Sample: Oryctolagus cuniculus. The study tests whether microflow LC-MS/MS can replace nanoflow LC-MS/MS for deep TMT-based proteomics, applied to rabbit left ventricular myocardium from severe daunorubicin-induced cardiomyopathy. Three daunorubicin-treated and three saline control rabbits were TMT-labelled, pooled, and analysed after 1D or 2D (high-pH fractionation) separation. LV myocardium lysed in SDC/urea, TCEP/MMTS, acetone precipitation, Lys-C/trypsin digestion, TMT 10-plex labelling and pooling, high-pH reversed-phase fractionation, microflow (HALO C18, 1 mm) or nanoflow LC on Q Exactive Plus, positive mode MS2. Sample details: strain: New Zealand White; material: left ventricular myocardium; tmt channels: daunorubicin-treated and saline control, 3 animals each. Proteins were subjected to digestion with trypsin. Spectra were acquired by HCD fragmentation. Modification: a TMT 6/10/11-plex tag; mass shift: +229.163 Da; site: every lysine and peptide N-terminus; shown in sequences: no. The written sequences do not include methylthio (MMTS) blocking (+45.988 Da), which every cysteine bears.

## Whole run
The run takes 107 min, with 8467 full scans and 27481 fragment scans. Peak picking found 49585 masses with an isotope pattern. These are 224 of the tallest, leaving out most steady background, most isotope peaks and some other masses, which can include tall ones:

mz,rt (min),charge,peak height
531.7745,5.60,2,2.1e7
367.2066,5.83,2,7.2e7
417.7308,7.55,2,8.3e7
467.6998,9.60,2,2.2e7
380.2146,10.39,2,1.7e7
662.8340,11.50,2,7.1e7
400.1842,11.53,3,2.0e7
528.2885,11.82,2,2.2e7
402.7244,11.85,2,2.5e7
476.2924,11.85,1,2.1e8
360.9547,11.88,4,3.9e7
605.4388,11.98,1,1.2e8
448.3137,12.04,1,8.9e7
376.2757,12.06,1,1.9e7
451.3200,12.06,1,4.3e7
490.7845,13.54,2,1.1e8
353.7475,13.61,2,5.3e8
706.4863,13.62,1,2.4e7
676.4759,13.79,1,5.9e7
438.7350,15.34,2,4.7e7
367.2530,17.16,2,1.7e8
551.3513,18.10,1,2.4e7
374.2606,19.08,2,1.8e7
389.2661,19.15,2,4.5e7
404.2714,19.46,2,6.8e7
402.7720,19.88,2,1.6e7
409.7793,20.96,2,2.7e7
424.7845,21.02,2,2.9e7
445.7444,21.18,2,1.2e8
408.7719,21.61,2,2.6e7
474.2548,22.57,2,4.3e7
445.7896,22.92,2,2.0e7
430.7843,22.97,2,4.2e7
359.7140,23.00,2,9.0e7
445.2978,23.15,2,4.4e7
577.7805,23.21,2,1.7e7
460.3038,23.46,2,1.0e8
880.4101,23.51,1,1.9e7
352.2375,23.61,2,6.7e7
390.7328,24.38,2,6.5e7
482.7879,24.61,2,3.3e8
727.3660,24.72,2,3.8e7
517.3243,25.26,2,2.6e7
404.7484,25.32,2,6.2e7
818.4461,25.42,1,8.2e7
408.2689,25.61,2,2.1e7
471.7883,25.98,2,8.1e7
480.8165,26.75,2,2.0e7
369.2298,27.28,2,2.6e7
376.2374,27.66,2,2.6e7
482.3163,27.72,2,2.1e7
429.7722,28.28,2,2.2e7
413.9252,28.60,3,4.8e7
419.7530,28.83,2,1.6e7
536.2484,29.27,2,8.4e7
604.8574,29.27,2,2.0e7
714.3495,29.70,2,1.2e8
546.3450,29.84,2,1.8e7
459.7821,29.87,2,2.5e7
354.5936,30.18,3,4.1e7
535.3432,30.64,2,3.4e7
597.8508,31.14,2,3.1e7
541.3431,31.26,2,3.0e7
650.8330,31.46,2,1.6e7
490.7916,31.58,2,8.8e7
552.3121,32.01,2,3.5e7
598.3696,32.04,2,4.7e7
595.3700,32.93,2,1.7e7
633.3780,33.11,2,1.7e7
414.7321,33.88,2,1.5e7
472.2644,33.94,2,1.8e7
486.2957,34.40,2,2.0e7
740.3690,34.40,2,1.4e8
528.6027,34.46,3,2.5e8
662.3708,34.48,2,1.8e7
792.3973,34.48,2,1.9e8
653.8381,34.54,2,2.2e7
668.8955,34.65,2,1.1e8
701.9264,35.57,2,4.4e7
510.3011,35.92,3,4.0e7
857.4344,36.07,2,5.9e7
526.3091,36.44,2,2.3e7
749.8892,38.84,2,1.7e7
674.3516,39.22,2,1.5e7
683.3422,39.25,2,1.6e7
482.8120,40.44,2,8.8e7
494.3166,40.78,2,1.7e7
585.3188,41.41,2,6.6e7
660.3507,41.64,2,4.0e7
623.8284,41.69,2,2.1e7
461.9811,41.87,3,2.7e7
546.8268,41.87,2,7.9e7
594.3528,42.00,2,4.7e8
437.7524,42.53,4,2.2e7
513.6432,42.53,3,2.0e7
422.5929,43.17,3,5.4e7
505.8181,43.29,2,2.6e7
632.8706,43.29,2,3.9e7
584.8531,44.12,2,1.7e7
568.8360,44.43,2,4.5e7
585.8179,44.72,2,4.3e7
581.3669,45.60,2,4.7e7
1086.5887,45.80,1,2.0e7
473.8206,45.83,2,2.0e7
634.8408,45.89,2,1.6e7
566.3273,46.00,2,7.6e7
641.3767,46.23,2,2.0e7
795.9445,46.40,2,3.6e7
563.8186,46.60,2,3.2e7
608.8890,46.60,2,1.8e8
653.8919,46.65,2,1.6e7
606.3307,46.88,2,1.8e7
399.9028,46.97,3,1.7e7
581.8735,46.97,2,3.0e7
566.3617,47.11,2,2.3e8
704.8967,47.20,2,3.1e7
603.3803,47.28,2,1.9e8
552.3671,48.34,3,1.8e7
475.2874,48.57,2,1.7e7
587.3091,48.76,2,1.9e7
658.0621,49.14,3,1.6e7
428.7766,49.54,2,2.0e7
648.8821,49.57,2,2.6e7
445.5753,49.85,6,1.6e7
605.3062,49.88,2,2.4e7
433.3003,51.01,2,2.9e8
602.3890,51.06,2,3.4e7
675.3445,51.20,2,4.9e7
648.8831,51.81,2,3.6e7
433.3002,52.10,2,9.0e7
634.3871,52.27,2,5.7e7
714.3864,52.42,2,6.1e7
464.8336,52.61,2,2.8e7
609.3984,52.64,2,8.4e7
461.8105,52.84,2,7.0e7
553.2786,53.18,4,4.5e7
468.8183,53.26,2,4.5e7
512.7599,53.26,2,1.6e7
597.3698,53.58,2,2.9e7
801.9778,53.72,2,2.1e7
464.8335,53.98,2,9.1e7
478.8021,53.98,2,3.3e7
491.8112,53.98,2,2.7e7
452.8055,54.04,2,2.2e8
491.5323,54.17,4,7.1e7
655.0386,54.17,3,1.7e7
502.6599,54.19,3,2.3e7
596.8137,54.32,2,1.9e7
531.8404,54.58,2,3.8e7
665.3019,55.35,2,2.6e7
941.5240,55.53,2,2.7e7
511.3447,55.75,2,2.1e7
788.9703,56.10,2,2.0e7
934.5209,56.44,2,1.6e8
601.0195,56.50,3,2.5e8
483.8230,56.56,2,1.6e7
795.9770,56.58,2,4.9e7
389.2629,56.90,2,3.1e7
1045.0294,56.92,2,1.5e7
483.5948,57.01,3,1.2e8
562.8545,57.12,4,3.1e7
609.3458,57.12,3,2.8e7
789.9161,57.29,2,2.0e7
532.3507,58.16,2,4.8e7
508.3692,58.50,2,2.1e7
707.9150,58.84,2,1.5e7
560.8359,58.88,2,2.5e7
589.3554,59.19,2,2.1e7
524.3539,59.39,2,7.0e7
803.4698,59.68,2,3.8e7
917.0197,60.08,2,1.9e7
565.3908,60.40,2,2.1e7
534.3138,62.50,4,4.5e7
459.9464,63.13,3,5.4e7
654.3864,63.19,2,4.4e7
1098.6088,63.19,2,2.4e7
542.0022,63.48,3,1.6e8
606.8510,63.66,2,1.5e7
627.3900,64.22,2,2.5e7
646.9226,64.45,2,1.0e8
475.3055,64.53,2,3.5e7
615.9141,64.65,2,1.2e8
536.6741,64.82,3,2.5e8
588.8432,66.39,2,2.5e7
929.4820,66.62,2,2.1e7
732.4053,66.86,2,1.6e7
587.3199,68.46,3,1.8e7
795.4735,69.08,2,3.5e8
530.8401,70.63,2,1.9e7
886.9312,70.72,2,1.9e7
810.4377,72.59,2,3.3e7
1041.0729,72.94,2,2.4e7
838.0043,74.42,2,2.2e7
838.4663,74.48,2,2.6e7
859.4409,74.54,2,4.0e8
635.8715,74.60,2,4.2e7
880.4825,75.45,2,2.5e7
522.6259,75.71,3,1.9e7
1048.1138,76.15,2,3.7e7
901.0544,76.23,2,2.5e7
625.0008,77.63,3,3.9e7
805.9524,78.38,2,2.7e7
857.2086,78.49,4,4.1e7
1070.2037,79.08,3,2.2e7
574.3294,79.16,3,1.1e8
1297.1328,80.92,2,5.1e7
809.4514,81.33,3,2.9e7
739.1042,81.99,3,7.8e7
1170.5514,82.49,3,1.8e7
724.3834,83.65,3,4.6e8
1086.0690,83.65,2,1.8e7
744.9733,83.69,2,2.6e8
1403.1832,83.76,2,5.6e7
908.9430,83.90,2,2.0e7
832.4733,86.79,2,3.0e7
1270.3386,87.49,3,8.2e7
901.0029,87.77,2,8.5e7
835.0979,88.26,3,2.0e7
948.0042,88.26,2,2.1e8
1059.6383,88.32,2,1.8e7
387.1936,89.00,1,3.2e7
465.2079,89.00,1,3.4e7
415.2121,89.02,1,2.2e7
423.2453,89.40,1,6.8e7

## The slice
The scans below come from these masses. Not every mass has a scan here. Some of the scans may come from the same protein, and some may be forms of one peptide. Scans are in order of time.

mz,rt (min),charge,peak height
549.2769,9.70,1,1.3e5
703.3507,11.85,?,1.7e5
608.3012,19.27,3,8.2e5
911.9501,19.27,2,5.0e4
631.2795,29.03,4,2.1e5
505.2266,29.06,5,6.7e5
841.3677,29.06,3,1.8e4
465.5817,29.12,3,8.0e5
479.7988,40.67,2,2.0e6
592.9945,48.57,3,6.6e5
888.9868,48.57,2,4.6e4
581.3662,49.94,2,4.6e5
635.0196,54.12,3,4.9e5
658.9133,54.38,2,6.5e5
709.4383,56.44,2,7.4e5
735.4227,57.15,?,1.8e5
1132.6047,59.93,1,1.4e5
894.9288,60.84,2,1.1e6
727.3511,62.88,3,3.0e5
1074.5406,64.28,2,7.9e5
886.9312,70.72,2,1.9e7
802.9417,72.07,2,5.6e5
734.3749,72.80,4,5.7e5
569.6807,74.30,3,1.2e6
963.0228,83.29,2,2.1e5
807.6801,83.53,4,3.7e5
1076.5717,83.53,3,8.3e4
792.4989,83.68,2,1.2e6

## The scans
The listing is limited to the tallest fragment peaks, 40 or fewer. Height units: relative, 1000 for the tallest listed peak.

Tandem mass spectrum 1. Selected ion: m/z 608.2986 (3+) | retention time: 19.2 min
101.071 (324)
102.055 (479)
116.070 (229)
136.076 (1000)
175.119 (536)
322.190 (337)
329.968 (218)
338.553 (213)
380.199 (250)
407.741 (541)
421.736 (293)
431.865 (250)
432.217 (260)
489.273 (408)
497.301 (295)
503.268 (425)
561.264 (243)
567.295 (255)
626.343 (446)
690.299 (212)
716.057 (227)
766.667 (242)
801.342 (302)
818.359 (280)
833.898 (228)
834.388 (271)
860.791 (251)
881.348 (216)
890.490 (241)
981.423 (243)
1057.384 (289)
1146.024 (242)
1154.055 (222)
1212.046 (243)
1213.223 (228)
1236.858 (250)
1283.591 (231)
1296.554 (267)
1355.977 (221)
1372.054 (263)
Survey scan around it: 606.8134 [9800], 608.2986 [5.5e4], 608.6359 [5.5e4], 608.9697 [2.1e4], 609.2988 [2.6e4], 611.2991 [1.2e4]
Peak assignments:
- y1 +R, 175.119
- y3 +QE, 432.217
- y4 +E, 561.264
- y5 +E, 690.299
- y6 +Q, 818.359
- y7 +Y, 981.423
- b3(2+) +RQE, 322.190
- b5(2+) +AQ, 421.736
- b6(2+) +Y, 503.268
- b7(2+) +Q, 567.295
- y6-17, 801.342
- b2-17, 497.301
- b3-17, 626.343
- imm(Q), 101.071
- imm(E), 102.055
- imm(Y), 136.076
Best candidate: RQEAQYQEEQER, probability 0.90
Protein: LIM domain 7 (LMO7, A0A5F9DVA8)

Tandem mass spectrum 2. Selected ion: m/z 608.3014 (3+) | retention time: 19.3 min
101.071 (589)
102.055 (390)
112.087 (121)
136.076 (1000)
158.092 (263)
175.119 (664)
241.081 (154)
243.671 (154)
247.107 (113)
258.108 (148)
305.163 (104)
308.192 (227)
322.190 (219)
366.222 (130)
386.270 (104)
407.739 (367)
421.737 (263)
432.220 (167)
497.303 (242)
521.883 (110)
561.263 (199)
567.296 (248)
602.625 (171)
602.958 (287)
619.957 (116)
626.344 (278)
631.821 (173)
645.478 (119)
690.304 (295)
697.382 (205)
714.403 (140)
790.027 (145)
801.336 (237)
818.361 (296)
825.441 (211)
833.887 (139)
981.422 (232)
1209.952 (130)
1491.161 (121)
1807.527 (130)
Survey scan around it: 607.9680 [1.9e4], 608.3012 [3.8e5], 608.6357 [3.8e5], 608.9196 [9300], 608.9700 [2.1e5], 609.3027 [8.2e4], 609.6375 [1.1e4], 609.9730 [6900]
The same precursor as scan 1 and at about the same time. Shared peaks include scan 1's b5(2+), b7(2+), y1, y3, y4, y5, y6 and y7.
Peak assignments:
- y1 +R, 175.119
- y3 +QE, 432.220
- y4 +E, 561.263
- y5 +E, 690.304
- y6 +Q, 818.361
- y7 +Y, 981.422
- b1 +R, 386.270
- b3(2+) +QE, 322.190
- b4 +A, 714.403
- b5(2+) +Q, 421.737
- b7(2+) +YQ, 567.296
- b8(2+) +E, 631.821
- y1-17, 158.092
- y6-17, 801.336
- b2-17, 497.303
- b3-17, 626.344
- b4-17, 697.382
- b5-17, 825.441
- precursor-17(3+), 602.625
- internal QE, 258.108
- imm(Q), 101.071
- imm(E), 102.055
- imm(R-17), 112.087
- imm(Y), 136.076
- precursor-17(3+) iso1, 602.958
Best candidate: RQEAQYQEEQER, probability 0.99
Protein: LIM domain 7 (LMO7, A0A5F9DVA8)

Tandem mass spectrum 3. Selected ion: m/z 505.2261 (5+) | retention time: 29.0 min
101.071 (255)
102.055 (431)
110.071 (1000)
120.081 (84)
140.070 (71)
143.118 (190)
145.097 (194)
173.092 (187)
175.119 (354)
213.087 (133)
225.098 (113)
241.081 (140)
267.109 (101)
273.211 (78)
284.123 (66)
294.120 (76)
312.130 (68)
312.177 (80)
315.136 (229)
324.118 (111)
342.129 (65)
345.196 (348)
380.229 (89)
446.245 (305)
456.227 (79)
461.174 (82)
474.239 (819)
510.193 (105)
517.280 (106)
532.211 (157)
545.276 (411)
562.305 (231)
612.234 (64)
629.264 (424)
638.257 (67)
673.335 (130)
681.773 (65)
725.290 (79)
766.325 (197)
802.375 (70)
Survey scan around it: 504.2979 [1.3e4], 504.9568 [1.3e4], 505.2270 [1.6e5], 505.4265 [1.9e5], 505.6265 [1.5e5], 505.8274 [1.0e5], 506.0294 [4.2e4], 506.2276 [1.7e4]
Peak assignments:
- y1 +R, 175.119
- y2 +H, 312.177
- y3 +C, 461.174
- y4 +A, 532.211
- y5 +P, 629.264
- y5(2+), 315.136
- y6 +H, 766.325
- y10(2+), 638.257
- y11(2+) +S, 681.773
- y12(2+) +S, 725.290
- b1 +D, 345.196
- b2 +E, 474.239
- b3 +A, 545.276
- b4 +Q, 673.335
- b5 +E, 802.375
- y5-17, 612.234
- b2-18, 456.227
- a2, 446.245
- a3, 517.280
- internal TA-28, 145.097
- internal TA, 173.092
- internal SH, 225.098
- internal HE, 267.109
- internal SSH-18, 294.120
- internal SSH, 312.130
- internal HEQD, 510.193
- imm(Q), 101.071
- imm(E), 102.055
- imm(H), 110.071
Best candidate: DEAQETAVSSHEQDHPACHR, probability 0.99
Protein: Alpha-1-antiproteinase F (P23035)

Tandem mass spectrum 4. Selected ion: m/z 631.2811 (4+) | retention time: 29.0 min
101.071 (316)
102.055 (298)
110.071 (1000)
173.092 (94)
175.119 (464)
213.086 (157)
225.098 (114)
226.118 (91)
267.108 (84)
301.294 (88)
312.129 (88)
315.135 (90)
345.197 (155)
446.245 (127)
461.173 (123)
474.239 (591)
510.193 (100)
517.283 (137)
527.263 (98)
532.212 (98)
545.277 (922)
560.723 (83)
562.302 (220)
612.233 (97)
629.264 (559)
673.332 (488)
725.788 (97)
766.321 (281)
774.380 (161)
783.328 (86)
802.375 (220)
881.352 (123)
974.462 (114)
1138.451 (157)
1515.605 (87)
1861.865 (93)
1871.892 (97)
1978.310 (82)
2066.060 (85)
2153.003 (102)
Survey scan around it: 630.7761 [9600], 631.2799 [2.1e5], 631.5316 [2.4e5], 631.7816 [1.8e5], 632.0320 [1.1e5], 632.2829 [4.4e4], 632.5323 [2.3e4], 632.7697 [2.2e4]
Same neutral mass as scan 3, in a different charge state and at about the same time. Recurring here: that scan's b4, b5, y1, y3, y4, y5, y5(2+) and y6.
Peak assignments:
- y1 +R, 175.119
- y3 +CH, 461.173
- y4 +A, 532.212
- y5 +P, 629.264
- y5(2+), 315.135
- y6 +H, 766.321
- y7 +D, 881.352
- y9 +EQ, 1138.451
- b1 +D, 345.197
- b2 +E, 474.239
- b3 +A, 545.277
- b4 +Q, 673.332
- b5 +E, 802.375
- b7 +TA, 974.462
- b19(3+), 783.328
- y5-17, 612.233
- y9-18(2+), 560.723
- b3-18, 527.263
- a2, 446.245
- a3, 517.283
- a5, 774.380
- internal TA, 173.092
- internal SH, 225.098
- internal HE, 267.108
- internal SSH, 312.129
- internal HEQD, 510.193
- imm(Q), 101.071
- imm(E), 102.055
- imm(H), 110.071
Best candidate: DEAQETAVSSHEQDHPACHR, probability 0.99
Protein: Alpha-1-antiproteinase F (P23035)

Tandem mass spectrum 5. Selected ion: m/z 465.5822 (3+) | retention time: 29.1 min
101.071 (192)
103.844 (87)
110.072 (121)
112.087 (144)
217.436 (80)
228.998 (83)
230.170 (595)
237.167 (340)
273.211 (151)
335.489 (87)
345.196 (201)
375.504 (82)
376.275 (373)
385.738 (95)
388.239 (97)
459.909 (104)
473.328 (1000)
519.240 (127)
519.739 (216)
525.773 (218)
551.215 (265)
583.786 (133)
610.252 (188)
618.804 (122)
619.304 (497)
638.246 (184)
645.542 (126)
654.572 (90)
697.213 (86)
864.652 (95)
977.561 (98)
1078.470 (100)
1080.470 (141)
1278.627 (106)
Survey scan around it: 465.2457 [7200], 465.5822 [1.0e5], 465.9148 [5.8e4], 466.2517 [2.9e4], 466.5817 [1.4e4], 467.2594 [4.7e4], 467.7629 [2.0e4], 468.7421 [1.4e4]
Peak assignments:
- y1 +K, 376.275
- y2 +P, 473.328
- y2(2+), 237.167
- y7(2+), 525.773
- b1 +D, 345.196
- b3 +CG, 551.215
- b4 +S, 638.246
- a4, 610.252
- precursor-17(3+), 459.909
- imm(Q), 101.071
- imm(R-17), 112.087
- intact tag, 230.170
Best candidate: DCGSQRPK, probability 0.98
Protein: PPARGC1 and ESRR induced regulator, muscle 1 (PERM1, G1TUY2)

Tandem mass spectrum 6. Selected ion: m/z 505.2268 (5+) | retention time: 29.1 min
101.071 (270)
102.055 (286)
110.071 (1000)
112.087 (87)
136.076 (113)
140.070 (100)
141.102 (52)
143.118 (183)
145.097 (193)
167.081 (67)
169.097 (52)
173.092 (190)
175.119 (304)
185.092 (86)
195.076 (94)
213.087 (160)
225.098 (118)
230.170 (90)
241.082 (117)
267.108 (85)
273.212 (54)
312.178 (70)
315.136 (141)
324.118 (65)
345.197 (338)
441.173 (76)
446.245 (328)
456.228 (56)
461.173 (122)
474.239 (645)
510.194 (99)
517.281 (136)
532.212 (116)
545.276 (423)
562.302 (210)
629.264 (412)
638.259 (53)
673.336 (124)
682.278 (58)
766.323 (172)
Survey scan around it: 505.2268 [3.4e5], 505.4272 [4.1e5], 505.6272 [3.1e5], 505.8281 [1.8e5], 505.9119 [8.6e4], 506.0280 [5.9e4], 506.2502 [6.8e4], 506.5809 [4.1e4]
The same neutral mass as scan 4, at another charge and at about the same time. Shared peaks include scan 4's b3, b4, y1, y3, y4, y5, y5(2+) and y6.
Peak assignments:
- y1 +R, 175.119
- y2 +H, 312.178
- y3 +C, 461.173
- y4 +A, 532.212
- y5 +P, 629.264
- y5(2+), 315.136
- y6 +H, 766.323
- y10(2+), 638.259
- b1 +D, 345.197
- b2 +E, 474.239
- b3 +A, 545.276
- b4 +Q, 673.336
- b2-18, 456.228
- a2, 446.245
- a3, 517.281
- internal PA-28, 141.102
- internal TA-28, 145.097
- internal PA, 169.097
- internal TA, 173.092
- internal SH, 225.098
- internal HE, 267.108
- internal SSHE, 441.173
- internal HEQD, 510.194
- imm(Q), 101.071
- imm(E), 102.055
- imm(H), 110.071
- imm(R-17), 112.087
- intact tag, 230.170
Best candidate: DEAQETAVSSHEQDHPACHR, probability 0.99
Protein: Alpha-1-antiproteinase F (P23035)

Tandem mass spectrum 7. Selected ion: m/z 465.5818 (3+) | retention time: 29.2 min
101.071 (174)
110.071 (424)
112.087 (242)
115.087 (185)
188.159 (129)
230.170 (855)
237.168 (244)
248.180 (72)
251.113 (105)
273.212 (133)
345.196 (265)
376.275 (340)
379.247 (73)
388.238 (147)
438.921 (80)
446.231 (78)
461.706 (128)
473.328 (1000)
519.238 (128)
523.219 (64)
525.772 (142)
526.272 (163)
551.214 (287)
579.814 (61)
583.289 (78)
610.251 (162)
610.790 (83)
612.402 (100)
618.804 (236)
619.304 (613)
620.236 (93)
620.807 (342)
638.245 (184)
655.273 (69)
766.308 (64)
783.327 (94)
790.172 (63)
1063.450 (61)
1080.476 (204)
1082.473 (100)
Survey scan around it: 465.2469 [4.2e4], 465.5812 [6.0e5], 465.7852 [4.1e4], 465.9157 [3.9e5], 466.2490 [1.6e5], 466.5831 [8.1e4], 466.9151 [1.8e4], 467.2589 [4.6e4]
Same precursor as scan 5 and at about the same time. The peaks in common include scan 5's b1, b3, b4, y1, y2, y2(2+) and y7(2+).
Peak assignments:
- y1 +K, 376.275
- y2 +P, 473.328
- y2(2+), 237.168
- y4(2+) +QR, 379.247
- y7(2+) +CGS, 525.772
- b1 +D, 345.196
- b3 +CG, 551.214
- b4 +S, 638.245
- b5 +Q, 766.308
- b6(2+) +R, 461.706
- y3-17, 612.402
- b4-18, 620.236
- a3, 523.219
- a4, 610.251
- imm(Q), 101.071
- imm(R-17), 112.087
- intact tag, 230.170
- y7(2+) iso1, 526.272
Best candidate: DCGSQRPK, probability 0.99
Protein: PPARGC1 and ESRR induced regulator, muscle 1 (PERM1, G1TUY2)

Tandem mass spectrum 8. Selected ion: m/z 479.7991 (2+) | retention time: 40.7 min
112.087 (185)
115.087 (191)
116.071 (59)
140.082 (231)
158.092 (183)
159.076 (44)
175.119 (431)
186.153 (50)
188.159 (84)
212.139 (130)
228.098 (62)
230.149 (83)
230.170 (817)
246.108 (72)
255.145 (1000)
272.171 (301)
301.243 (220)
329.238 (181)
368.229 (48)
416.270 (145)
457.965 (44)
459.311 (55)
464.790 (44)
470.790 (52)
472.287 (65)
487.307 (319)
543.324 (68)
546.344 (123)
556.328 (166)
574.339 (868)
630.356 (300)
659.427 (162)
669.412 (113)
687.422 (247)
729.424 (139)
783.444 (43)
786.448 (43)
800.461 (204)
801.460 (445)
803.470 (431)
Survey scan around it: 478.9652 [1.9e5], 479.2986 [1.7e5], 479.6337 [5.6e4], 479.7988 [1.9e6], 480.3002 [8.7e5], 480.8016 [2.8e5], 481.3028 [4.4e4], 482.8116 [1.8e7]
Peak assignments:
- y1 +R, 175.119
- y2 +P, 272.171
- y4 +SL, 472.287
- y5 +A, 543.324
- y6 +S, 630.356
- b1 +V, 329.238
- b2 +S, 416.270
- b3 +A, 487.307
- b4 +S, 574.339
- b5 +L, 687.422
- y1-17, 158.092
- y2-17, 255.145
- y3-17, 368.229
- b4-18, 556.328
- b5-18, 669.412
- a1, 301.243
- a3, 459.311
- a4, 546.344
- a5, 659.427
- precursor-18(2+), 470.790
- internal SA, 159.076
- internal SAS-18, 228.098
- internal SAS, 246.108
- imm(R-17), 112.087
- intact tag, 230.170
Best candidate: VSASLPR, probability 0.99
Protein: LIM domain 7 (LMO7, A0A5F9DVA8)

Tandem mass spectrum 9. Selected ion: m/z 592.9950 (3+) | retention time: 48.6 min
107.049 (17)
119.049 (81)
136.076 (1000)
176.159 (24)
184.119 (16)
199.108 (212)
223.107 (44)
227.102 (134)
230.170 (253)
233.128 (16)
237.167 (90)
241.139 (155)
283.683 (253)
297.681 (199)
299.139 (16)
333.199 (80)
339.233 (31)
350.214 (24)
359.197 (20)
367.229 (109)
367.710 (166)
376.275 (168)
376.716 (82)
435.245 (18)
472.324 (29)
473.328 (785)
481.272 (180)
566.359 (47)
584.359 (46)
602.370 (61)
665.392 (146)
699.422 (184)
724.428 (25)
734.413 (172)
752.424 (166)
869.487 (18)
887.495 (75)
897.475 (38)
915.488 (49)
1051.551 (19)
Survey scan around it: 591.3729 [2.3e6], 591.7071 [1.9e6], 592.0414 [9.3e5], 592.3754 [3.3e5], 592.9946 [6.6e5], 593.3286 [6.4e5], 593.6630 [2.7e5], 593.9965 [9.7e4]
Peak assignments:
- y1 +K, 376.275
- y2 +P, 473.328
- y2(2+), 237.167
- y3 +E, 602.370
- y4 +P, 699.422
- y4(2+), 350.214
- b1 +H, 367.229
- b1(2+), 184.119
- b2 +N, 481.272
- b2(2+), 241.139
- b3(2+) +L, 297.681
- b4 +A, 665.392
- b4(2+), 333.199
- b5 +S, 752.424
- b5(2+), 376.716
- b6 +Y, 915.488
- y3-18, 584.359
- b5-18, 734.413
- b5-18(2+), 367.710
- b6-18, 897.475
- a1, 339.233
- a3, 566.359
- a5, 724.428
- a6, 887.495
- internal PE-28, 199.108
- internal PE, 227.102
- imm(Y), 136.076
- intact tag, 230.170
Best candidate: HNLASYYPEPK, probability 0.99
Protein: Malic enzyme (ME3, G1T2F0)

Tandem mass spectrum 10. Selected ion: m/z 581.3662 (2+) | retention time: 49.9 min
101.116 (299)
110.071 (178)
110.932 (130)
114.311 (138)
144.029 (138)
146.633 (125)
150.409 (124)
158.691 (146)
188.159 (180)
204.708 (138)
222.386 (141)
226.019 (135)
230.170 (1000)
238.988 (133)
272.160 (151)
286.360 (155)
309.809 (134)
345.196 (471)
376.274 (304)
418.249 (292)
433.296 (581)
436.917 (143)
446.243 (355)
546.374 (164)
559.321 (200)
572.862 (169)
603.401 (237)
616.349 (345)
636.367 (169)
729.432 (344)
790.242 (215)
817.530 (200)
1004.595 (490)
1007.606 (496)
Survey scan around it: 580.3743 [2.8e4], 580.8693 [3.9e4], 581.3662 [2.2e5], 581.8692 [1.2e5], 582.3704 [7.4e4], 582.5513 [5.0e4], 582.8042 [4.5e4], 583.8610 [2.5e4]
Peak assignments:
- y1 +K, 376.274
- y2 +G, 433.296
- y3 +L, 546.374
- y4 +G, 603.401
- y6 +TL, 817.530
- b1 +D, 345.196
- b2 +T, 446.243
- b3 +L, 559.321
- b4 +G, 616.349
- b5 +L, 729.432
- a2, 418.249
- internal TLG, 272.160
- intact tag, 230.170
Best candidate: DTLGLGK, probability 0.50 / DTLGIGK, probability 0.50
Protein: Cytoplasmic protein (NCK2, G1U3C3)

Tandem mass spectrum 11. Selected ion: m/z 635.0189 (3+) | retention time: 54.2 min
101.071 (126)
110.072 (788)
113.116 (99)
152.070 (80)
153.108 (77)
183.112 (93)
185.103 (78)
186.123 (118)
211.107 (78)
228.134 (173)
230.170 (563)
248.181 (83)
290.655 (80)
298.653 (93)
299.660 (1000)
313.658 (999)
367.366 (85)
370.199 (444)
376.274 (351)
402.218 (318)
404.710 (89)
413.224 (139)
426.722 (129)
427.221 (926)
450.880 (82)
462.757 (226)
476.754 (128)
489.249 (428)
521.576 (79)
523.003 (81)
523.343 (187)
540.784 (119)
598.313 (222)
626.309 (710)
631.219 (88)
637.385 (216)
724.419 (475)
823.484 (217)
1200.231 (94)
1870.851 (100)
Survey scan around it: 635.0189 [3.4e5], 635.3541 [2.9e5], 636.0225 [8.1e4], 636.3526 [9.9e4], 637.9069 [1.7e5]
Peak assignments:
- y1 +K, 376.274
- y2 +F, 523.343
- y3 +N, 637.385
- y4 +S, 724.419
- y5 +V, 823.484
- b2 +GD, 402.218
- b3 +S, 489.249
- b4 +H, 626.309
- b4(2+), 313.658
- b5(2+) +L, 370.199
- b6(2+) +N, 427.221
- b7(2+) +V, 476.754
- b8(2+) +Q, 540.784
- a4, 598.313
- internal LN, 228.134
- imm(Q), 101.071
- imm(H), 110.072
- intact tag, 230.170
Best candidate: GDSHLNVQVSNFK, probability 0.99
Protein: Metadherin (A0A5F9CJY6)

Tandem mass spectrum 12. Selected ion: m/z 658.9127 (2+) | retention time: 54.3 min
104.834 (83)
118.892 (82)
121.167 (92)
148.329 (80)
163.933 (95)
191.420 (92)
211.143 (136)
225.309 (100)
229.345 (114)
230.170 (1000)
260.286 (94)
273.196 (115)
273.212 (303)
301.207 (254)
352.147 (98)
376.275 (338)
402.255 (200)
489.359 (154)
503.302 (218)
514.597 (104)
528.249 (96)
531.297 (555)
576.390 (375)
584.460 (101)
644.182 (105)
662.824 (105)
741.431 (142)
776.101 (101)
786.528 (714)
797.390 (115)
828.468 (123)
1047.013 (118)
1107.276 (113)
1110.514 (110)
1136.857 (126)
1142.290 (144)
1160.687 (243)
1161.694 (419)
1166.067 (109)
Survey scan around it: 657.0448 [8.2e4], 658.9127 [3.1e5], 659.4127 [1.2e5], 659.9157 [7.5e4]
Peak assignments:
- y1 +K, 376.275
- y2 +L, 489.359
- y3 +S, 576.390
- y5 +PI, 786.528
- b1 +A, 301.207
- b2 +T, 402.255
- b3 +E, 531.297
- b5 +PI, 741.431
- b6 +S, 828.468
- a1, 273.212
- a3, 503.302
- internal PI, 211.143
- intact tag, 230.170
Best candidate: ATEPISLK, probability 0.99
Protein: LIM domain 7 (LMO7, A0A5F9DVA8)

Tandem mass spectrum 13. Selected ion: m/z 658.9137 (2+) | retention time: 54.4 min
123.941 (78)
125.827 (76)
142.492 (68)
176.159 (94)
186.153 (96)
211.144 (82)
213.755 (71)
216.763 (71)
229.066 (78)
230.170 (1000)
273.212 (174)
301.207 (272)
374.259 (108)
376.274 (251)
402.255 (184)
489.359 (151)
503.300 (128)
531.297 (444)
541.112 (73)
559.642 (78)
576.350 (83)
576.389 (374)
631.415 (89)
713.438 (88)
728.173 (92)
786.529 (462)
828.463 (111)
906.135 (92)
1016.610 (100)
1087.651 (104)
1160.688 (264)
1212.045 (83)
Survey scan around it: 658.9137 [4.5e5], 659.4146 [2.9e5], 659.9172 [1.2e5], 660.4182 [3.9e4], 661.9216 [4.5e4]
The same precursor as scan 12 and at about the same time. Shared peaks include scan 12's b1, b2, b3, b6, y1, y2, y3 and y5.
Peak assignments:
- y1 +K, 376.274
- y2 +L, 489.359
- y3 +S, 576.389
- y5 +PI, 786.529
- y7 +TE, 1016.610
- b1 +A, 301.207
- b2 +T, 402.255
- b3 +E, 531.297
- b6 +PIS, 828.463
- a1, 273.212
- a2, 374.259
- a3, 503.300
- internal PI, 211.144
- intact tag, 230.170
Best candidate: ATEPISLK, probability 0.99
Protein: LIM domain 7 (LMO7, A0A5F9DVA8)

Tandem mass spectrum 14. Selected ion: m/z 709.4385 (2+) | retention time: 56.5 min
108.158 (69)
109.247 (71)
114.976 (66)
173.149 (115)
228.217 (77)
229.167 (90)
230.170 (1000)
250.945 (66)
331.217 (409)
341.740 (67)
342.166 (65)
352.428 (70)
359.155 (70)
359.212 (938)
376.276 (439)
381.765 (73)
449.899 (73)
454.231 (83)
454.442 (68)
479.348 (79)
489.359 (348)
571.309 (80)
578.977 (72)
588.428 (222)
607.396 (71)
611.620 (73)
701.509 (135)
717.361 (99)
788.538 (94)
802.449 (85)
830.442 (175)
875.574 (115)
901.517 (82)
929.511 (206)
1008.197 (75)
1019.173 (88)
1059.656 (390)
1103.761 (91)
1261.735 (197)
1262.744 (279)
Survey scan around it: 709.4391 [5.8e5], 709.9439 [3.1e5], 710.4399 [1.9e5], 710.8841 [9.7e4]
Peak assignments:
- y1 +K, 376.276
- y2 +L, 489.359
- y3 +V, 588.428
- y4 +L, 701.509
- y5 +S, 788.538
- y6 +S, 875.574
- y8 +PS, 1059.656
- b1 +E, 359.212
- b5, 717.361
- b6 +L, 830.442
- b7 +V, 929.511
- a1, 331.217
- a6, 802.449
- a7, 901.517
- internal PSSS, 359.155
- internal PSSSLV, 571.309
- intact tag, 230.170
Best candidate: EPSSSLVLK, probability 0.99
Protein: Protein prune homolog 2 (PRUNE2, G1SVE3)

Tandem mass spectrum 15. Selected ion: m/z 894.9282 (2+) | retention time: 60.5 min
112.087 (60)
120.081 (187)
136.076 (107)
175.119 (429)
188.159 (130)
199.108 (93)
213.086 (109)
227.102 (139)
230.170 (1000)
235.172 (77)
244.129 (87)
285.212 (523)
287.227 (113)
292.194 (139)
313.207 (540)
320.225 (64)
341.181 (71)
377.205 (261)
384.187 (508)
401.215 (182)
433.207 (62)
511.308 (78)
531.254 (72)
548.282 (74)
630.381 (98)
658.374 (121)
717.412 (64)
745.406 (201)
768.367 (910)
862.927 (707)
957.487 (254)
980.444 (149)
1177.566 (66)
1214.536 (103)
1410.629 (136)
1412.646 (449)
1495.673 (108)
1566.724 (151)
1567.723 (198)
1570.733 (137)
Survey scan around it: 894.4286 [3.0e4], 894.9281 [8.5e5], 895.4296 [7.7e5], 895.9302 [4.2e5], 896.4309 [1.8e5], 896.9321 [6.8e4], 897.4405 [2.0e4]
Peak assignments:
- y1 +R, 175.119
- y3 +PE, 401.215
- y4 +F, 548.282
- y6 +YG, 768.367
- y8 +PD, 980.444
- y10 +FS, 1214.536
- y12 +PT, 1412.646
- b1 +M[Oxidation], 377.205
- y3-17, 384.187
- y4-17, 531.254
- b3-64, 511.308
- b4-64, 658.374
- b5-64, 745.406
- b7-64, 957.487
- b9-64, 1177.566
- precursor-64(2+), 862.927
- internal PTFS, 433.207
- imm(R-17), 112.087
- imm(F), 120.081
- imm(Y), 136.076
- intact tag, 230.170
Best candidate: M[Oxidation]PTFSPDYGFPER, probability 0.99
Protein: Uncharacterized protein (G1U7A6)

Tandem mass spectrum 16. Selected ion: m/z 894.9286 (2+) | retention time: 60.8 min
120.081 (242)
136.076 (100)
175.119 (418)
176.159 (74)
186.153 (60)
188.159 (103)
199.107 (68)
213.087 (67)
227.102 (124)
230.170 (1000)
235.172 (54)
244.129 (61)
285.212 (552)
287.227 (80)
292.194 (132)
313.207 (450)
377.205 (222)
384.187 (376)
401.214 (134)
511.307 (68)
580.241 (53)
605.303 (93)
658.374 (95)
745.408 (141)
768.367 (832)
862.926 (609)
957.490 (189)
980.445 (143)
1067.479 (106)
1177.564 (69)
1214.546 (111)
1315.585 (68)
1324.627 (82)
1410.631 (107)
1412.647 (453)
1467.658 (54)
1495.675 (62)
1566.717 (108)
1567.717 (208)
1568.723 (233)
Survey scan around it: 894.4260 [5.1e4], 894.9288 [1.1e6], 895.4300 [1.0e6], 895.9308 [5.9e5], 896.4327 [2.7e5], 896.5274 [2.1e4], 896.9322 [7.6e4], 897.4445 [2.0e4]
Same precursor as scan 15 and at about the same time. The peaks in common include scan 15's b1, y1, y3, y6, y8, y10 and y12.
Peak assignments:
- y1 +R, 175.119
- y3 +PE, 401.214
- y5 +GF, 605.303
- y6 +Y, 768.367
- y8 +PD, 980.445
- y9 +S, 1067.479
- y10 +F, 1214.546
- y11 +T, 1315.585
- y12 +P, 1412.647
- b1 +M[Oxidation], 377.205
- y3-17, 384.187
- b3-64, 511.307
- b4-64, 658.374
- b5-64, 745.408
- b7-64, 957.490
- b9-64, 1177.564
- precursor-64(2+), 862.926
- internal PT, 199.107
- internal PD, 213.087
- internal PE, 227.102
- internal PDYGF, 580.241
- imm(F), 120.081
- imm(Y), 136.076
- intact tag, 230.170
Best candidate: M[Oxidation]PTFSPDYGFPER, probability 0.99
Protein: Uncharacterized protein (G1U7A6)

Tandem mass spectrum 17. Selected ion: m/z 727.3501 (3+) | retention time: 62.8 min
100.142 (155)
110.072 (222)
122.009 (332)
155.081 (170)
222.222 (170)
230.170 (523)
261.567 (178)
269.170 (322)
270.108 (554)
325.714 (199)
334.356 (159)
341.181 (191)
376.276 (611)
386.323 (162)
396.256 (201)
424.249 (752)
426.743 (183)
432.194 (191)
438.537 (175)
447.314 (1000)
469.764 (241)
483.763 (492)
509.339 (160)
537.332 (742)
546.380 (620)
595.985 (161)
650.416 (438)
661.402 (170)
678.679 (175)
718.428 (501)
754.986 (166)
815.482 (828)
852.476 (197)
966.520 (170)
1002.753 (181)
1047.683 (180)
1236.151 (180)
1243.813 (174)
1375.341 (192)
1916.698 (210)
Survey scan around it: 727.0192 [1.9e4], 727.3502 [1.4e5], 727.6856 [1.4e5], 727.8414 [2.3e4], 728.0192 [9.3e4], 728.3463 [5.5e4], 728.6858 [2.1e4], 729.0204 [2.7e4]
Peak assignments:
- y1 +K, 376.276
- y2 +A, 447.314
- y3 +V, 546.380
- y4 +D, 661.402
- y5 +G, 718.428
- y6 +P, 815.482
- b2 +GH, 424.249
- b3 +I, 537.332
- b3(2+), 269.170
- b4 +I, 650.416
- b4(2+), 325.714
- b6 +SD, 852.476
- b6(2+), 426.743
- b8 +GG, 966.520
- b8(2+), 483.763
- a2, 396.256
- a3, 509.339
- internal PG, 155.081
- internal PGD, 270.108
- imm(H), 110.072
- intact tag, 230.170
Best candidate: GHIISDGGCTCPGDVAK, probability 0.99
Protein: GMP reductase (GMPR, G1TEA5)

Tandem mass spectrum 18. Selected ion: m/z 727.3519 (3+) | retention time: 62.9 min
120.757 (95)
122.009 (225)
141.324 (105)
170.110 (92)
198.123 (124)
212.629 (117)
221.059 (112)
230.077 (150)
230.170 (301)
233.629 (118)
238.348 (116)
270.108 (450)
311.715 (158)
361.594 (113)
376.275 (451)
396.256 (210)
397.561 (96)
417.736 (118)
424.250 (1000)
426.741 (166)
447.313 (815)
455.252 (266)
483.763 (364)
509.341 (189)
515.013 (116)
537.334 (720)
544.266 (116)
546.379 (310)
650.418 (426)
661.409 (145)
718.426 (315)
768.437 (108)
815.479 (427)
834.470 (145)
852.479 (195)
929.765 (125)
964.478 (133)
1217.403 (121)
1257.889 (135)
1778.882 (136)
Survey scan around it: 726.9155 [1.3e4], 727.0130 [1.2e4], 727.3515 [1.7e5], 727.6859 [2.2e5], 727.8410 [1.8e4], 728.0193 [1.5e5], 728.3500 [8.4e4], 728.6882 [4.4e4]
Same precursor as scan 17 and at about the same time. Recurring here: scan 17's b6(2+), b8(2+), y1, y2, y3, y4, y5 and y6.
Peak assignments:
- y1 +K, 376.275
- y2 +A, 447.313
- y3 +V, 546.379
- y4 +D, 661.409
- y5 +G, 718.426
- y6 +P, 815.479
- y7 +C, 964.478
- b2 +GH, 424.250
- b2(2+), 212.629
- b3 +I, 537.334
- b4 +I, 650.418
- b6 +SD, 852.479
- b6(2+), 426.741
- b7(2+) +G, 455.252
- b8(2+) +G, 483.763
- b6-18, 834.470
- b6-18(2+), 417.736
- a2, 396.256
- a3, 509.341
- internal DGG, 230.077
- internal PGD, 270.108
- intact tag, 230.170
Best candidate: GHIISDGGCTCPGDVAK, probability 0.99
Protein: GMP reductase (GMPR, G1TEA5)

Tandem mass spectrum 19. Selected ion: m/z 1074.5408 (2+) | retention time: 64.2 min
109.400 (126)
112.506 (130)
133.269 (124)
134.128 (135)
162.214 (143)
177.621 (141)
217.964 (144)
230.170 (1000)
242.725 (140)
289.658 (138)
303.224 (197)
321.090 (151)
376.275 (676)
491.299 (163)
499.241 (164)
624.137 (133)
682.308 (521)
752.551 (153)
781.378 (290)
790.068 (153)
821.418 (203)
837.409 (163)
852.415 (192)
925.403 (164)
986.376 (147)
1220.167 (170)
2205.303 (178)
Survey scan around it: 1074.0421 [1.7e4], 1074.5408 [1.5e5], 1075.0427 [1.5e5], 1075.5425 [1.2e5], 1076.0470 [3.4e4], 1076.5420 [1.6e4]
Peak assignments:
- y1 +K, 376.275
- y2 +D, 491.299
- y5 +NSE, 821.418
- b4, 682.308
- b5 +V, 781.378
- b6 +A, 852.415
- a1, 303.224
- intact tag, 230.170
Best candidate: TCTTVAFTQVNSEDK, probability 0.90
Protein: Large ribosomal subunit protein eL8 (RPL7A, G1STW0)

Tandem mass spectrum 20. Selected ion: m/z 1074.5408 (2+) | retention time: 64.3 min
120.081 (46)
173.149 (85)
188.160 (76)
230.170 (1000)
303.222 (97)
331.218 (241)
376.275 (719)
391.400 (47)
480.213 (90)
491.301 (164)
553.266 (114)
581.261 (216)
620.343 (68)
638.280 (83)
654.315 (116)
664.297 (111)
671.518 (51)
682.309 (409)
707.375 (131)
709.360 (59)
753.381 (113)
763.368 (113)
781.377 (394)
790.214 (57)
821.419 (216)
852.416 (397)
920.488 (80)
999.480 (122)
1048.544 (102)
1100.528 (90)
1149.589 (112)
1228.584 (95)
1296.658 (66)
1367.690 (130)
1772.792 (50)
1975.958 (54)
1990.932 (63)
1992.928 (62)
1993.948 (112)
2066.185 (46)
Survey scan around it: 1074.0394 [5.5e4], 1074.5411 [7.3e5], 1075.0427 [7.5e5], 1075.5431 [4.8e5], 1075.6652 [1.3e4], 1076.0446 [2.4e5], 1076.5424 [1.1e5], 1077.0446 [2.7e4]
The same precursor as scan 19 and at about the same time. Shared peaks include scan 19's b4, b5, b6, y1, y2 and y5.
Peak assignments:
- y1 +K, 376.275
- y2 +D, 491.301
- y3 +E, 620.343
- y4 +S, 707.375
- y5 +N, 821.419
- y6 +V, 920.488
- y7 +Q, 1048.544
- y8 +T, 1149.589
- y9 +F, 1296.658
- y10 +A, 1367.690
- b1 +T, 331.218
- b2 +C, 480.213
- b3 +T, 581.261
- b4 +T, 682.309
- b5 +V, 781.377
- b6 +A, 852.416
- b7 +F, 999.480
- b8 +T, 1100.528
- b9 +Q, 1228.584
- b14, 1772.792
- b4-18, 664.297
- b5-18, 763.368
- a1, 303.222
- a3, 553.266
- a4, 654.315
- a5, 753.381
- imm(F), 120.081
- intact tag, 230.170
Best candidate: TCTTVAFTQVNSEDK, probability 0.99
Protein: Large ribosomal subunit protein eL8 (RPL7A, G1STW0)

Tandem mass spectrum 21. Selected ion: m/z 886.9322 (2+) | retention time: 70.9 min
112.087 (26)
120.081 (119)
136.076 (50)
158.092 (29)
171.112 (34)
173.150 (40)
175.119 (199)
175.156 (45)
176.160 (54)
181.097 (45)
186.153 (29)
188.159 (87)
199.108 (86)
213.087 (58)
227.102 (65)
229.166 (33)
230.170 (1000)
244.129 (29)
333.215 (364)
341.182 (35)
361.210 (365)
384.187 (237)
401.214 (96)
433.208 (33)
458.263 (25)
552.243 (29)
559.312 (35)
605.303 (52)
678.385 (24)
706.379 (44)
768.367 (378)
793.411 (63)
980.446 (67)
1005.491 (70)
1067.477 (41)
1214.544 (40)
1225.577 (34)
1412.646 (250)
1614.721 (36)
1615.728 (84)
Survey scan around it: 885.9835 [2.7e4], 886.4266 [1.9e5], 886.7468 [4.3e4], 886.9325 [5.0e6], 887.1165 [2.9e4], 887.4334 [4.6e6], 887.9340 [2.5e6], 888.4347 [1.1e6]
Against scan 15, the neutral mass is about 15.99 Da lighter. Recurring here: scan 15's y1, y3, y6, y8, y10 and y12. Shifted by that mass: that scan's b1 to 361.210.
Peak assignments:
- y1 +R, 175.119
- y3 +PE, 401.214
- y5 +GF, 605.303
- y6 +Y, 768.367
- y8 +PD, 980.446
- y9 +S, 1067.477
- y10 +F, 1214.544
- y12 +PT, 1412.646
- b1 +M, 361.210
- b2 +P, 458.263
- b3 +T, 559.312
- b4 +F, 706.379
- b5 +S, 793.411
- b7 +PD, 1005.491
- b9 +YG, 1225.577
- y1-17, 158.092
- y3-17, 384.187
- a1, 333.215
- a4, 678.385
- internal PT-28, 171.112
- internal PT-18, 181.097
- internal PT, 199.108
- internal PD, 213.087
- internal PE, 227.102
- internal PTFS, 433.208
- imm(R-17), 112.087
- imm(F), 120.081
- imm(Y), 136.076
- intact tag, 230.170
Best candidate: MPTFSPDYGFPER, probability 0.99
Protein: Uncharacterized protein (G1U7A6)

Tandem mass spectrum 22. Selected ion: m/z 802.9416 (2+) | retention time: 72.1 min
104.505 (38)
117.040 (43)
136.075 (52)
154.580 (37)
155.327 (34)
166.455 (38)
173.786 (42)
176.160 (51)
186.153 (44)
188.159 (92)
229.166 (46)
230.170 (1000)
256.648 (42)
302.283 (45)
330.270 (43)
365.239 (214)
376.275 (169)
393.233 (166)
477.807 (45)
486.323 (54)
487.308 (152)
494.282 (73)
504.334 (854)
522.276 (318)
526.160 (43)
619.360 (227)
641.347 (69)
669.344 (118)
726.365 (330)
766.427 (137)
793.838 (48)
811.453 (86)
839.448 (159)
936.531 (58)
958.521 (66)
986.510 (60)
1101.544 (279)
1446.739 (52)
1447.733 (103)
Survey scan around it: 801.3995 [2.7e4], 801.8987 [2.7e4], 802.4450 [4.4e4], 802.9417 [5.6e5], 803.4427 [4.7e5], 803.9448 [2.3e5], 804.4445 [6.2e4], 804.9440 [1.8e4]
Peak assignments:
- y1 +K, 376.275
- y2 +Q, 504.334
- y3 +N[Deamidated], 619.360
- y4 +F, 766.427
- y6 +GI, 936.531
- b1 +Y, 393.233
- b2 +E, 522.276
- b3 +F, 669.344
- b4 +G, 726.365
- b5 +I, 839.448
- b6 +F, 986.510
- b7 +N[Deamidated], 1101.544
- y2-18, 486.323
- y2-17, 487.308
- a1, 365.239
- a2, 494.282
- a3, 641.347
- a5, 811.453
- a6, 958.521
- imm(Y), 136.075
- intact tag, 230.170
Best candidate: YEFGIFN[Deamidated]QK, probability 0.99
Protein: Glycogen phosphorylase, muscle form (PYGM, P00489)

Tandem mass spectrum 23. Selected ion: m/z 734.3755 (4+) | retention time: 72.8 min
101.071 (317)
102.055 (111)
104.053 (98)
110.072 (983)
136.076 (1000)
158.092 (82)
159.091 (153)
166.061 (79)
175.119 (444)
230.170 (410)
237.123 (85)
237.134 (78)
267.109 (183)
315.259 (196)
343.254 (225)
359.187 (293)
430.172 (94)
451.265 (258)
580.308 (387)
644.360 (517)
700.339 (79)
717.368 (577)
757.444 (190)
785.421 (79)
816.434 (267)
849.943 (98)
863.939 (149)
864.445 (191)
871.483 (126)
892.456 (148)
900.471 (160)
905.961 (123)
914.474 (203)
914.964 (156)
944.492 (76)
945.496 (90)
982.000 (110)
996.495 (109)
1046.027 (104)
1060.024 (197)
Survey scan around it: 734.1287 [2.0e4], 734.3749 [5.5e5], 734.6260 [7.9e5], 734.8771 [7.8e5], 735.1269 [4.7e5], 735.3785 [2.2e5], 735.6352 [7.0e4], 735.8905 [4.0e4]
Peak assignments:
- y1 +R, 175.119
- y3 +YL, 451.265
- y4 +E, 580.308
- y5 +H, 717.368
- y5(2+), 359.187
- y6 +V, 816.434
- y7 +Q, 944.492
- b1 +I, 343.254
- b3 +WD, 644.360
- b4 +L, 757.444
- b5 +N, 871.483
- b12(2+), 863.939
- b13(2+) +T, 914.474
- b15(2+) +YQ, 1060.024
- y1-17, 158.092
- y5-17, 700.339
- a1, 315.259
- internal VH, 237.134
- internal HE, 267.109
- internal HEY, 430.172
- imm(Q), 101.071
- imm(E), 102.055
- imm(M), 104.053
- imm(H), 110.072
- imm(Y), 136.076
- imm(W), 159.091
- intact tag, 230.170
- b12(2+) iso1, 864.445
- y7 iso1, 945.496
Best candidate: IWDLNMENRPVETYQVHEYLR, probability 0.99
Protein: Serine/threonine-protein phosphatase 2A 55 kDa regulatory subunit B alpha isoform (PPP2R2A, P63150)

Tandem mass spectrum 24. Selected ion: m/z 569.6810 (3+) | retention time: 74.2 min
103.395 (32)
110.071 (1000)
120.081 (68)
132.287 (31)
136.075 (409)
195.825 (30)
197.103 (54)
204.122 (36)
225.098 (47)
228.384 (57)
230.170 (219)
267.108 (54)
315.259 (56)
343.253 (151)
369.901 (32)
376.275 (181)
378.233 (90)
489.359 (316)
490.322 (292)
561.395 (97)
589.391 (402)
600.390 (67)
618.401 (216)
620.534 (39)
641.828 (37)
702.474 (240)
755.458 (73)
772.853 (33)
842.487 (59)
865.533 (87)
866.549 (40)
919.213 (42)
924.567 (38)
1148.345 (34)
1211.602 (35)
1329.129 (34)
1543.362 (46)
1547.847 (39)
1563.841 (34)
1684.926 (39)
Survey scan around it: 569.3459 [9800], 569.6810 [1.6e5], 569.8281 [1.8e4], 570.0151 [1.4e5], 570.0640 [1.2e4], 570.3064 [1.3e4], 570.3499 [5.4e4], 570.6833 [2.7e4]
Peak assignments:
- y1 +K, 376.275
- y2 +L, 489.359
- y3 +E, 618.401
- y4 +H, 755.458
- y4(2+), 378.233
- y5 +S, 842.487
- b1 +L, 343.253
- b2 +F, 490.322
- b3 +V, 589.391
- b4 +I, 702.474
- b5 +Y, 865.533
- y3-18, 600.390
- a1, 315.259
- a3, 561.395
- internal SH-28, 197.103
- internal SH, 225.098
- internal HE, 267.108
- imm(H), 110.071
- imm(F), 120.081
- imm(Y), 136.075
- intact tag, 230.170
Best candidate: LFVIYSHELK, probability 0.70 / LFVIYSHEIK, probability 0.25
Protein: Alpha-1-antiproteinase F (P23035)

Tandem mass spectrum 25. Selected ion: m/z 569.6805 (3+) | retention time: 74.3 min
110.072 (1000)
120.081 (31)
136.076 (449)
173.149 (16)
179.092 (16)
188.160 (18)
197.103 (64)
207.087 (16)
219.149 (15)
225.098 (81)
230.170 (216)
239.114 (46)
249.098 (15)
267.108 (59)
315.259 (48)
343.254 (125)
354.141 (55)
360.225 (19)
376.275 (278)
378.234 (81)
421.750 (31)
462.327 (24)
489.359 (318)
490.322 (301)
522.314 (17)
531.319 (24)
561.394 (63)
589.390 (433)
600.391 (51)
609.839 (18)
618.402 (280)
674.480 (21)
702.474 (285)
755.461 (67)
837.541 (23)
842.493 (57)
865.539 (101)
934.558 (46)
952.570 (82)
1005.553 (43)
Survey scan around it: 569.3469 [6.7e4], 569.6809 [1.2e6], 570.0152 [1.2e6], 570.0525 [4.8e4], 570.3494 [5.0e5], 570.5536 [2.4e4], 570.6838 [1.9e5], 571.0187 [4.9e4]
Peak assignments:
- y1 +K, 376.275
- y2 +L, 489.359
- y3 +E, 618.402
- y4 +H, 755.461
- y4(2+), 378.234
- y5 +S, 842.493
- y5(2+), 421.750
- y6 +Y, 1005.553
- b1 +L, 343.254
- b2 +F, 490.322
- b3 +V, 589.390
- b4 +I, 702.474
- b5 +Y, 865.539
- b6 +S, 952.570
- b8(2+) +HE, 609.839
- y3-18, 600.391
- b6-18, 934.558
- a1, 315.259
- a2, 462.327
- a3, 561.394
- a4, 674.480
- a5, 837.541
- internal SH-28, 197.103
- internal SH-18, 207.087
- internal SH, 225.098
- internal HE-28, 239.114
- internal HE-18, 249.098
- internal HE, 267.108
- internal SHE, 354.141
- internal FVI, 360.225
- imm(H), 110.072
- imm(F), 120.081
- imm(Y), 136.076
- intact tag, 230.170
Best candidate: LFVIYSHELK, probability 0.70 / LFVIYSHEIK, probability 0.25
Protein: Alpha-1-antiproteinase F (P23035)

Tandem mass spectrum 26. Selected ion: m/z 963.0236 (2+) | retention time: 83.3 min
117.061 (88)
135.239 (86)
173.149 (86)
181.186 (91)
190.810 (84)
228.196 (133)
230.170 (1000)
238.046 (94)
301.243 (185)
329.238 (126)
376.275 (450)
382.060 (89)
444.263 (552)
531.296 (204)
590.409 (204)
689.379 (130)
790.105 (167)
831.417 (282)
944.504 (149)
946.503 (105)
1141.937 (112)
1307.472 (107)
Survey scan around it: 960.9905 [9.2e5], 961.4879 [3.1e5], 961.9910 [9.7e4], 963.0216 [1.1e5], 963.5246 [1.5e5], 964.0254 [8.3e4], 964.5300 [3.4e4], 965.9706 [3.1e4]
Peak assignments:
- y1 +K, 376.275
- y3 +TI, 590.409
- b1 +V, 329.238
- b2 +D, 444.263
- b3 +S, 531.296
- b5 +WN, 831.417
- b6 +L, 944.504
- a1, 301.243
- intact tag, 230.170
Best candidate: VDSWNLFEDTIK, probability 0.95
Protein: Protein prune homolog 2 (PRUNE2, G1SVE3)

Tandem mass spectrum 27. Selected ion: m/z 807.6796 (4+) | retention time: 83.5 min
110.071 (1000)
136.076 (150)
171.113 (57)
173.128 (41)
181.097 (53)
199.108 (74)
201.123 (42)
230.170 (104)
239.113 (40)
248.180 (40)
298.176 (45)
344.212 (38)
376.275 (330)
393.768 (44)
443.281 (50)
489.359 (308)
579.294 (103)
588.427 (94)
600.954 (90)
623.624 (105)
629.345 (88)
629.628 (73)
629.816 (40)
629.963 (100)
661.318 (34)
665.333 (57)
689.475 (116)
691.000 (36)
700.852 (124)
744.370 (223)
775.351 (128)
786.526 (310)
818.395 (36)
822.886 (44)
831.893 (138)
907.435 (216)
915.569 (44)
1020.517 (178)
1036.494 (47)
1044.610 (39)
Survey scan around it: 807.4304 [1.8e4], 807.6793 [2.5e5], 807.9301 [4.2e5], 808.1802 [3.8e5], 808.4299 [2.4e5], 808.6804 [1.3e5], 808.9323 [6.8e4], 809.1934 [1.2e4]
Peak assignments:
- y1 +K, 376.275
- y2 +I, 489.359
- y3 +V, 588.427
- y4 +T, 689.475
- y5 +P, 786.526
- y5(2+), 393.768
- y6 +E, 915.569
- y7 +E, 1044.610
- b1 +N, 344.212
- b2 +V, 443.281
- b4 +AD, 629.345
- b5 +D, 744.370
- b6 +Y, 907.435
- b7 +I, 1020.517
- b8(2+) +H, 579.294
- b9(2+) +T, 629.816
- b10(2+) +A, 665.333
- b11(2+) +A, 700.852
- b12(2+) +C, 775.351
- b13(2+) +L, 831.893
- b15(3+) +HS, 629.628
- b17(3+) +LA, 691.000
- b13-18(2+), 822.886
- internal VA, 171.113
- internal SL-28, 173.128
- internal PT-18, 181.097
- internal PT, 199.108
- internal SL, 201.123
- internal HT, 239.113
- internal PTV, 298.176
- imm(H), 110.071
- imm(Y), 136.076
- intact tag, 230.170
- b15(3+) iso1, 629.963
Best candidate: NVADDYIHTAACLHSLALEEPTVIK, probability 0.99
Protein: Sorting nexin 5 (SNX5, G1TCY4)

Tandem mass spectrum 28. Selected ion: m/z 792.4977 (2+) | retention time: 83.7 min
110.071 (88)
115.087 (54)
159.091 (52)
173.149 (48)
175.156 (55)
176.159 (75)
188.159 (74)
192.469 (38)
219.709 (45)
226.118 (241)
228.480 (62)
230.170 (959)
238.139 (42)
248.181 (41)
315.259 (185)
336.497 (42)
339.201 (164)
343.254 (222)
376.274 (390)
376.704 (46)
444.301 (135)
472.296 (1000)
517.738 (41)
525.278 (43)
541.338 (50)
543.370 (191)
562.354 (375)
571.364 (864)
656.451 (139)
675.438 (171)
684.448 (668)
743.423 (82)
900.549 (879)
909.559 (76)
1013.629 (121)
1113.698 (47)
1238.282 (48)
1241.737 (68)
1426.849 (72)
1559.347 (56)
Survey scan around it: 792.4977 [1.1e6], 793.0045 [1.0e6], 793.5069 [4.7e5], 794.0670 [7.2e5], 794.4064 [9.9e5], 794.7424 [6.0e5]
Peak assignments:
- y1 +K, 376.274
- y2 +W, 562.354
- y3 +I, 675.438
- y5 +PQ, 900.549
- y6 +I, 1013.629
- y8 +EV, 1241.737
- b1 +L, 343.254
- b2 +E, 472.296
- b3 +V, 571.364
- b4 +I, 684.448
- b6 +PQ, 909.559
- a1, 315.259
- a2, 444.301
- a3, 543.370
- a4, 656.451
- internal PQ, 226.118
- internal IPQ, 339.201
- internal PQIW, 525.278
- imm(W), 159.091
- intact tag, 230.170
Best candidate: LEVIPQIWK, probability 0.99
Protein: Pentatricopeptide repeat domain 3 (G1TWS6)

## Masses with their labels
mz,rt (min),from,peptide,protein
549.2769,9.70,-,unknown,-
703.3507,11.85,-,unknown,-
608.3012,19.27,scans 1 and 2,RQEAQYQEEQER,LMO7
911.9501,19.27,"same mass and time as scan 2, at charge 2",RQEAQYQEEQER,LMO7
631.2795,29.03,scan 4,DEAQETAVSSHEQDHPACHR,Alpha-1-antiproteinase F (P23035)
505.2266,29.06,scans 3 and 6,DEAQETAVSSHEQDHPACHR,Alpha-1-antiproteinase F (P23035)
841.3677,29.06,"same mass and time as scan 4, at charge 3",DEAQETAVSSHEQDHPACHR,Alpha-1-antiproteinase F (P23035)
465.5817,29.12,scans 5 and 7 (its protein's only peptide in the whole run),DCGSQRPK,PERM1 (rests on one peptide)
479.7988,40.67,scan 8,VSASLPR,LMO7
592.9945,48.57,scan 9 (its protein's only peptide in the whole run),HNLASYYPEPK,ME3 (rests on one peptide)
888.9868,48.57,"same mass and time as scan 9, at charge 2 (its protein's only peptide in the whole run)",HNLASYYPEPK,ME3 (rests on one peptide)
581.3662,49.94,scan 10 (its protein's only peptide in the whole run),DTLGLGK (I or L uncertain),NCK2 (rests on one peptide)
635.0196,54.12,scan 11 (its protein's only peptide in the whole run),GDSHLNVQVSNFK,Metadherin (A0A5F9CJY6) (rests on one peptide)
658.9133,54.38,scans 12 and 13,ATEPISLK,LMO7
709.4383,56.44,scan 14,EPSSSLVLK,PRUNE2
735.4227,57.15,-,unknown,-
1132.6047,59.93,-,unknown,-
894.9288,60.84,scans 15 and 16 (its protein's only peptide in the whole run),M[Oxidation]PTFSPDYGFPER,Uncharacterized protein (G1U7A6) (rests on one peptide)
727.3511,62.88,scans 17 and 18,GHIISDGGCTCPGDVAK,GMPR
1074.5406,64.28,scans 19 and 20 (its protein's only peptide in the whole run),TCTTVAFTQVNSEDK,RPL7A (rests on one peptide)
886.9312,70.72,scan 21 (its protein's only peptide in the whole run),MPTFSPDYGFPER,Uncharacterized protein (G1U7A6) (rests on one peptide)
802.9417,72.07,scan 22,YEFGIFN[Deamidated]QK,PYGM
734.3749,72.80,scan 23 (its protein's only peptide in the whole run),IWDLNMENRPVETYQVHEYLR,PPP2R2A (rests on one peptide)
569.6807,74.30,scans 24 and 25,LFVIYSHELK (I or L uncertain),Alpha-1-antiproteinase F (P23035)
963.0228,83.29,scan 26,VDSWNLFEDTIK,PRUNE2
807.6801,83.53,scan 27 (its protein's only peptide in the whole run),NVADDYIHTAACLHSLALEEPTVIK,SNX5 (rests on one peptide)
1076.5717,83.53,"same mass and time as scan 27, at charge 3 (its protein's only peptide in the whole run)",NVADDYIHTAACLHSLALEEPTVIK,SNX5 (rests on one peptide)
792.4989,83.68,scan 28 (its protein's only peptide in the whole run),LEVIPQIWK,Pentatricopeptide repeat domain 3 (G1TWS6) (rests on one peptide)

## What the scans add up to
- Scans 1, 2, 8, 12 and 13: 3 peptides of LIM domain 7 (LMO7, A0A5F9DVA8). These scans cover residues 999-1005, 1289-1296 and 1461-1472 of its 1817 residues.
- Scans 3, 4, 6, 24 and 25: 2 peptides of Alpha-1-antiproteinase F (P23035). These scans cover residues 25-44 and 390-399 of its 413 residues.
- Scans 14 and 26: 2 peptides of Protein prune homolog 2 (PRUNE2, G1SVE3). These scans cover residues 142-150 and 915-926 of its 3071 residues.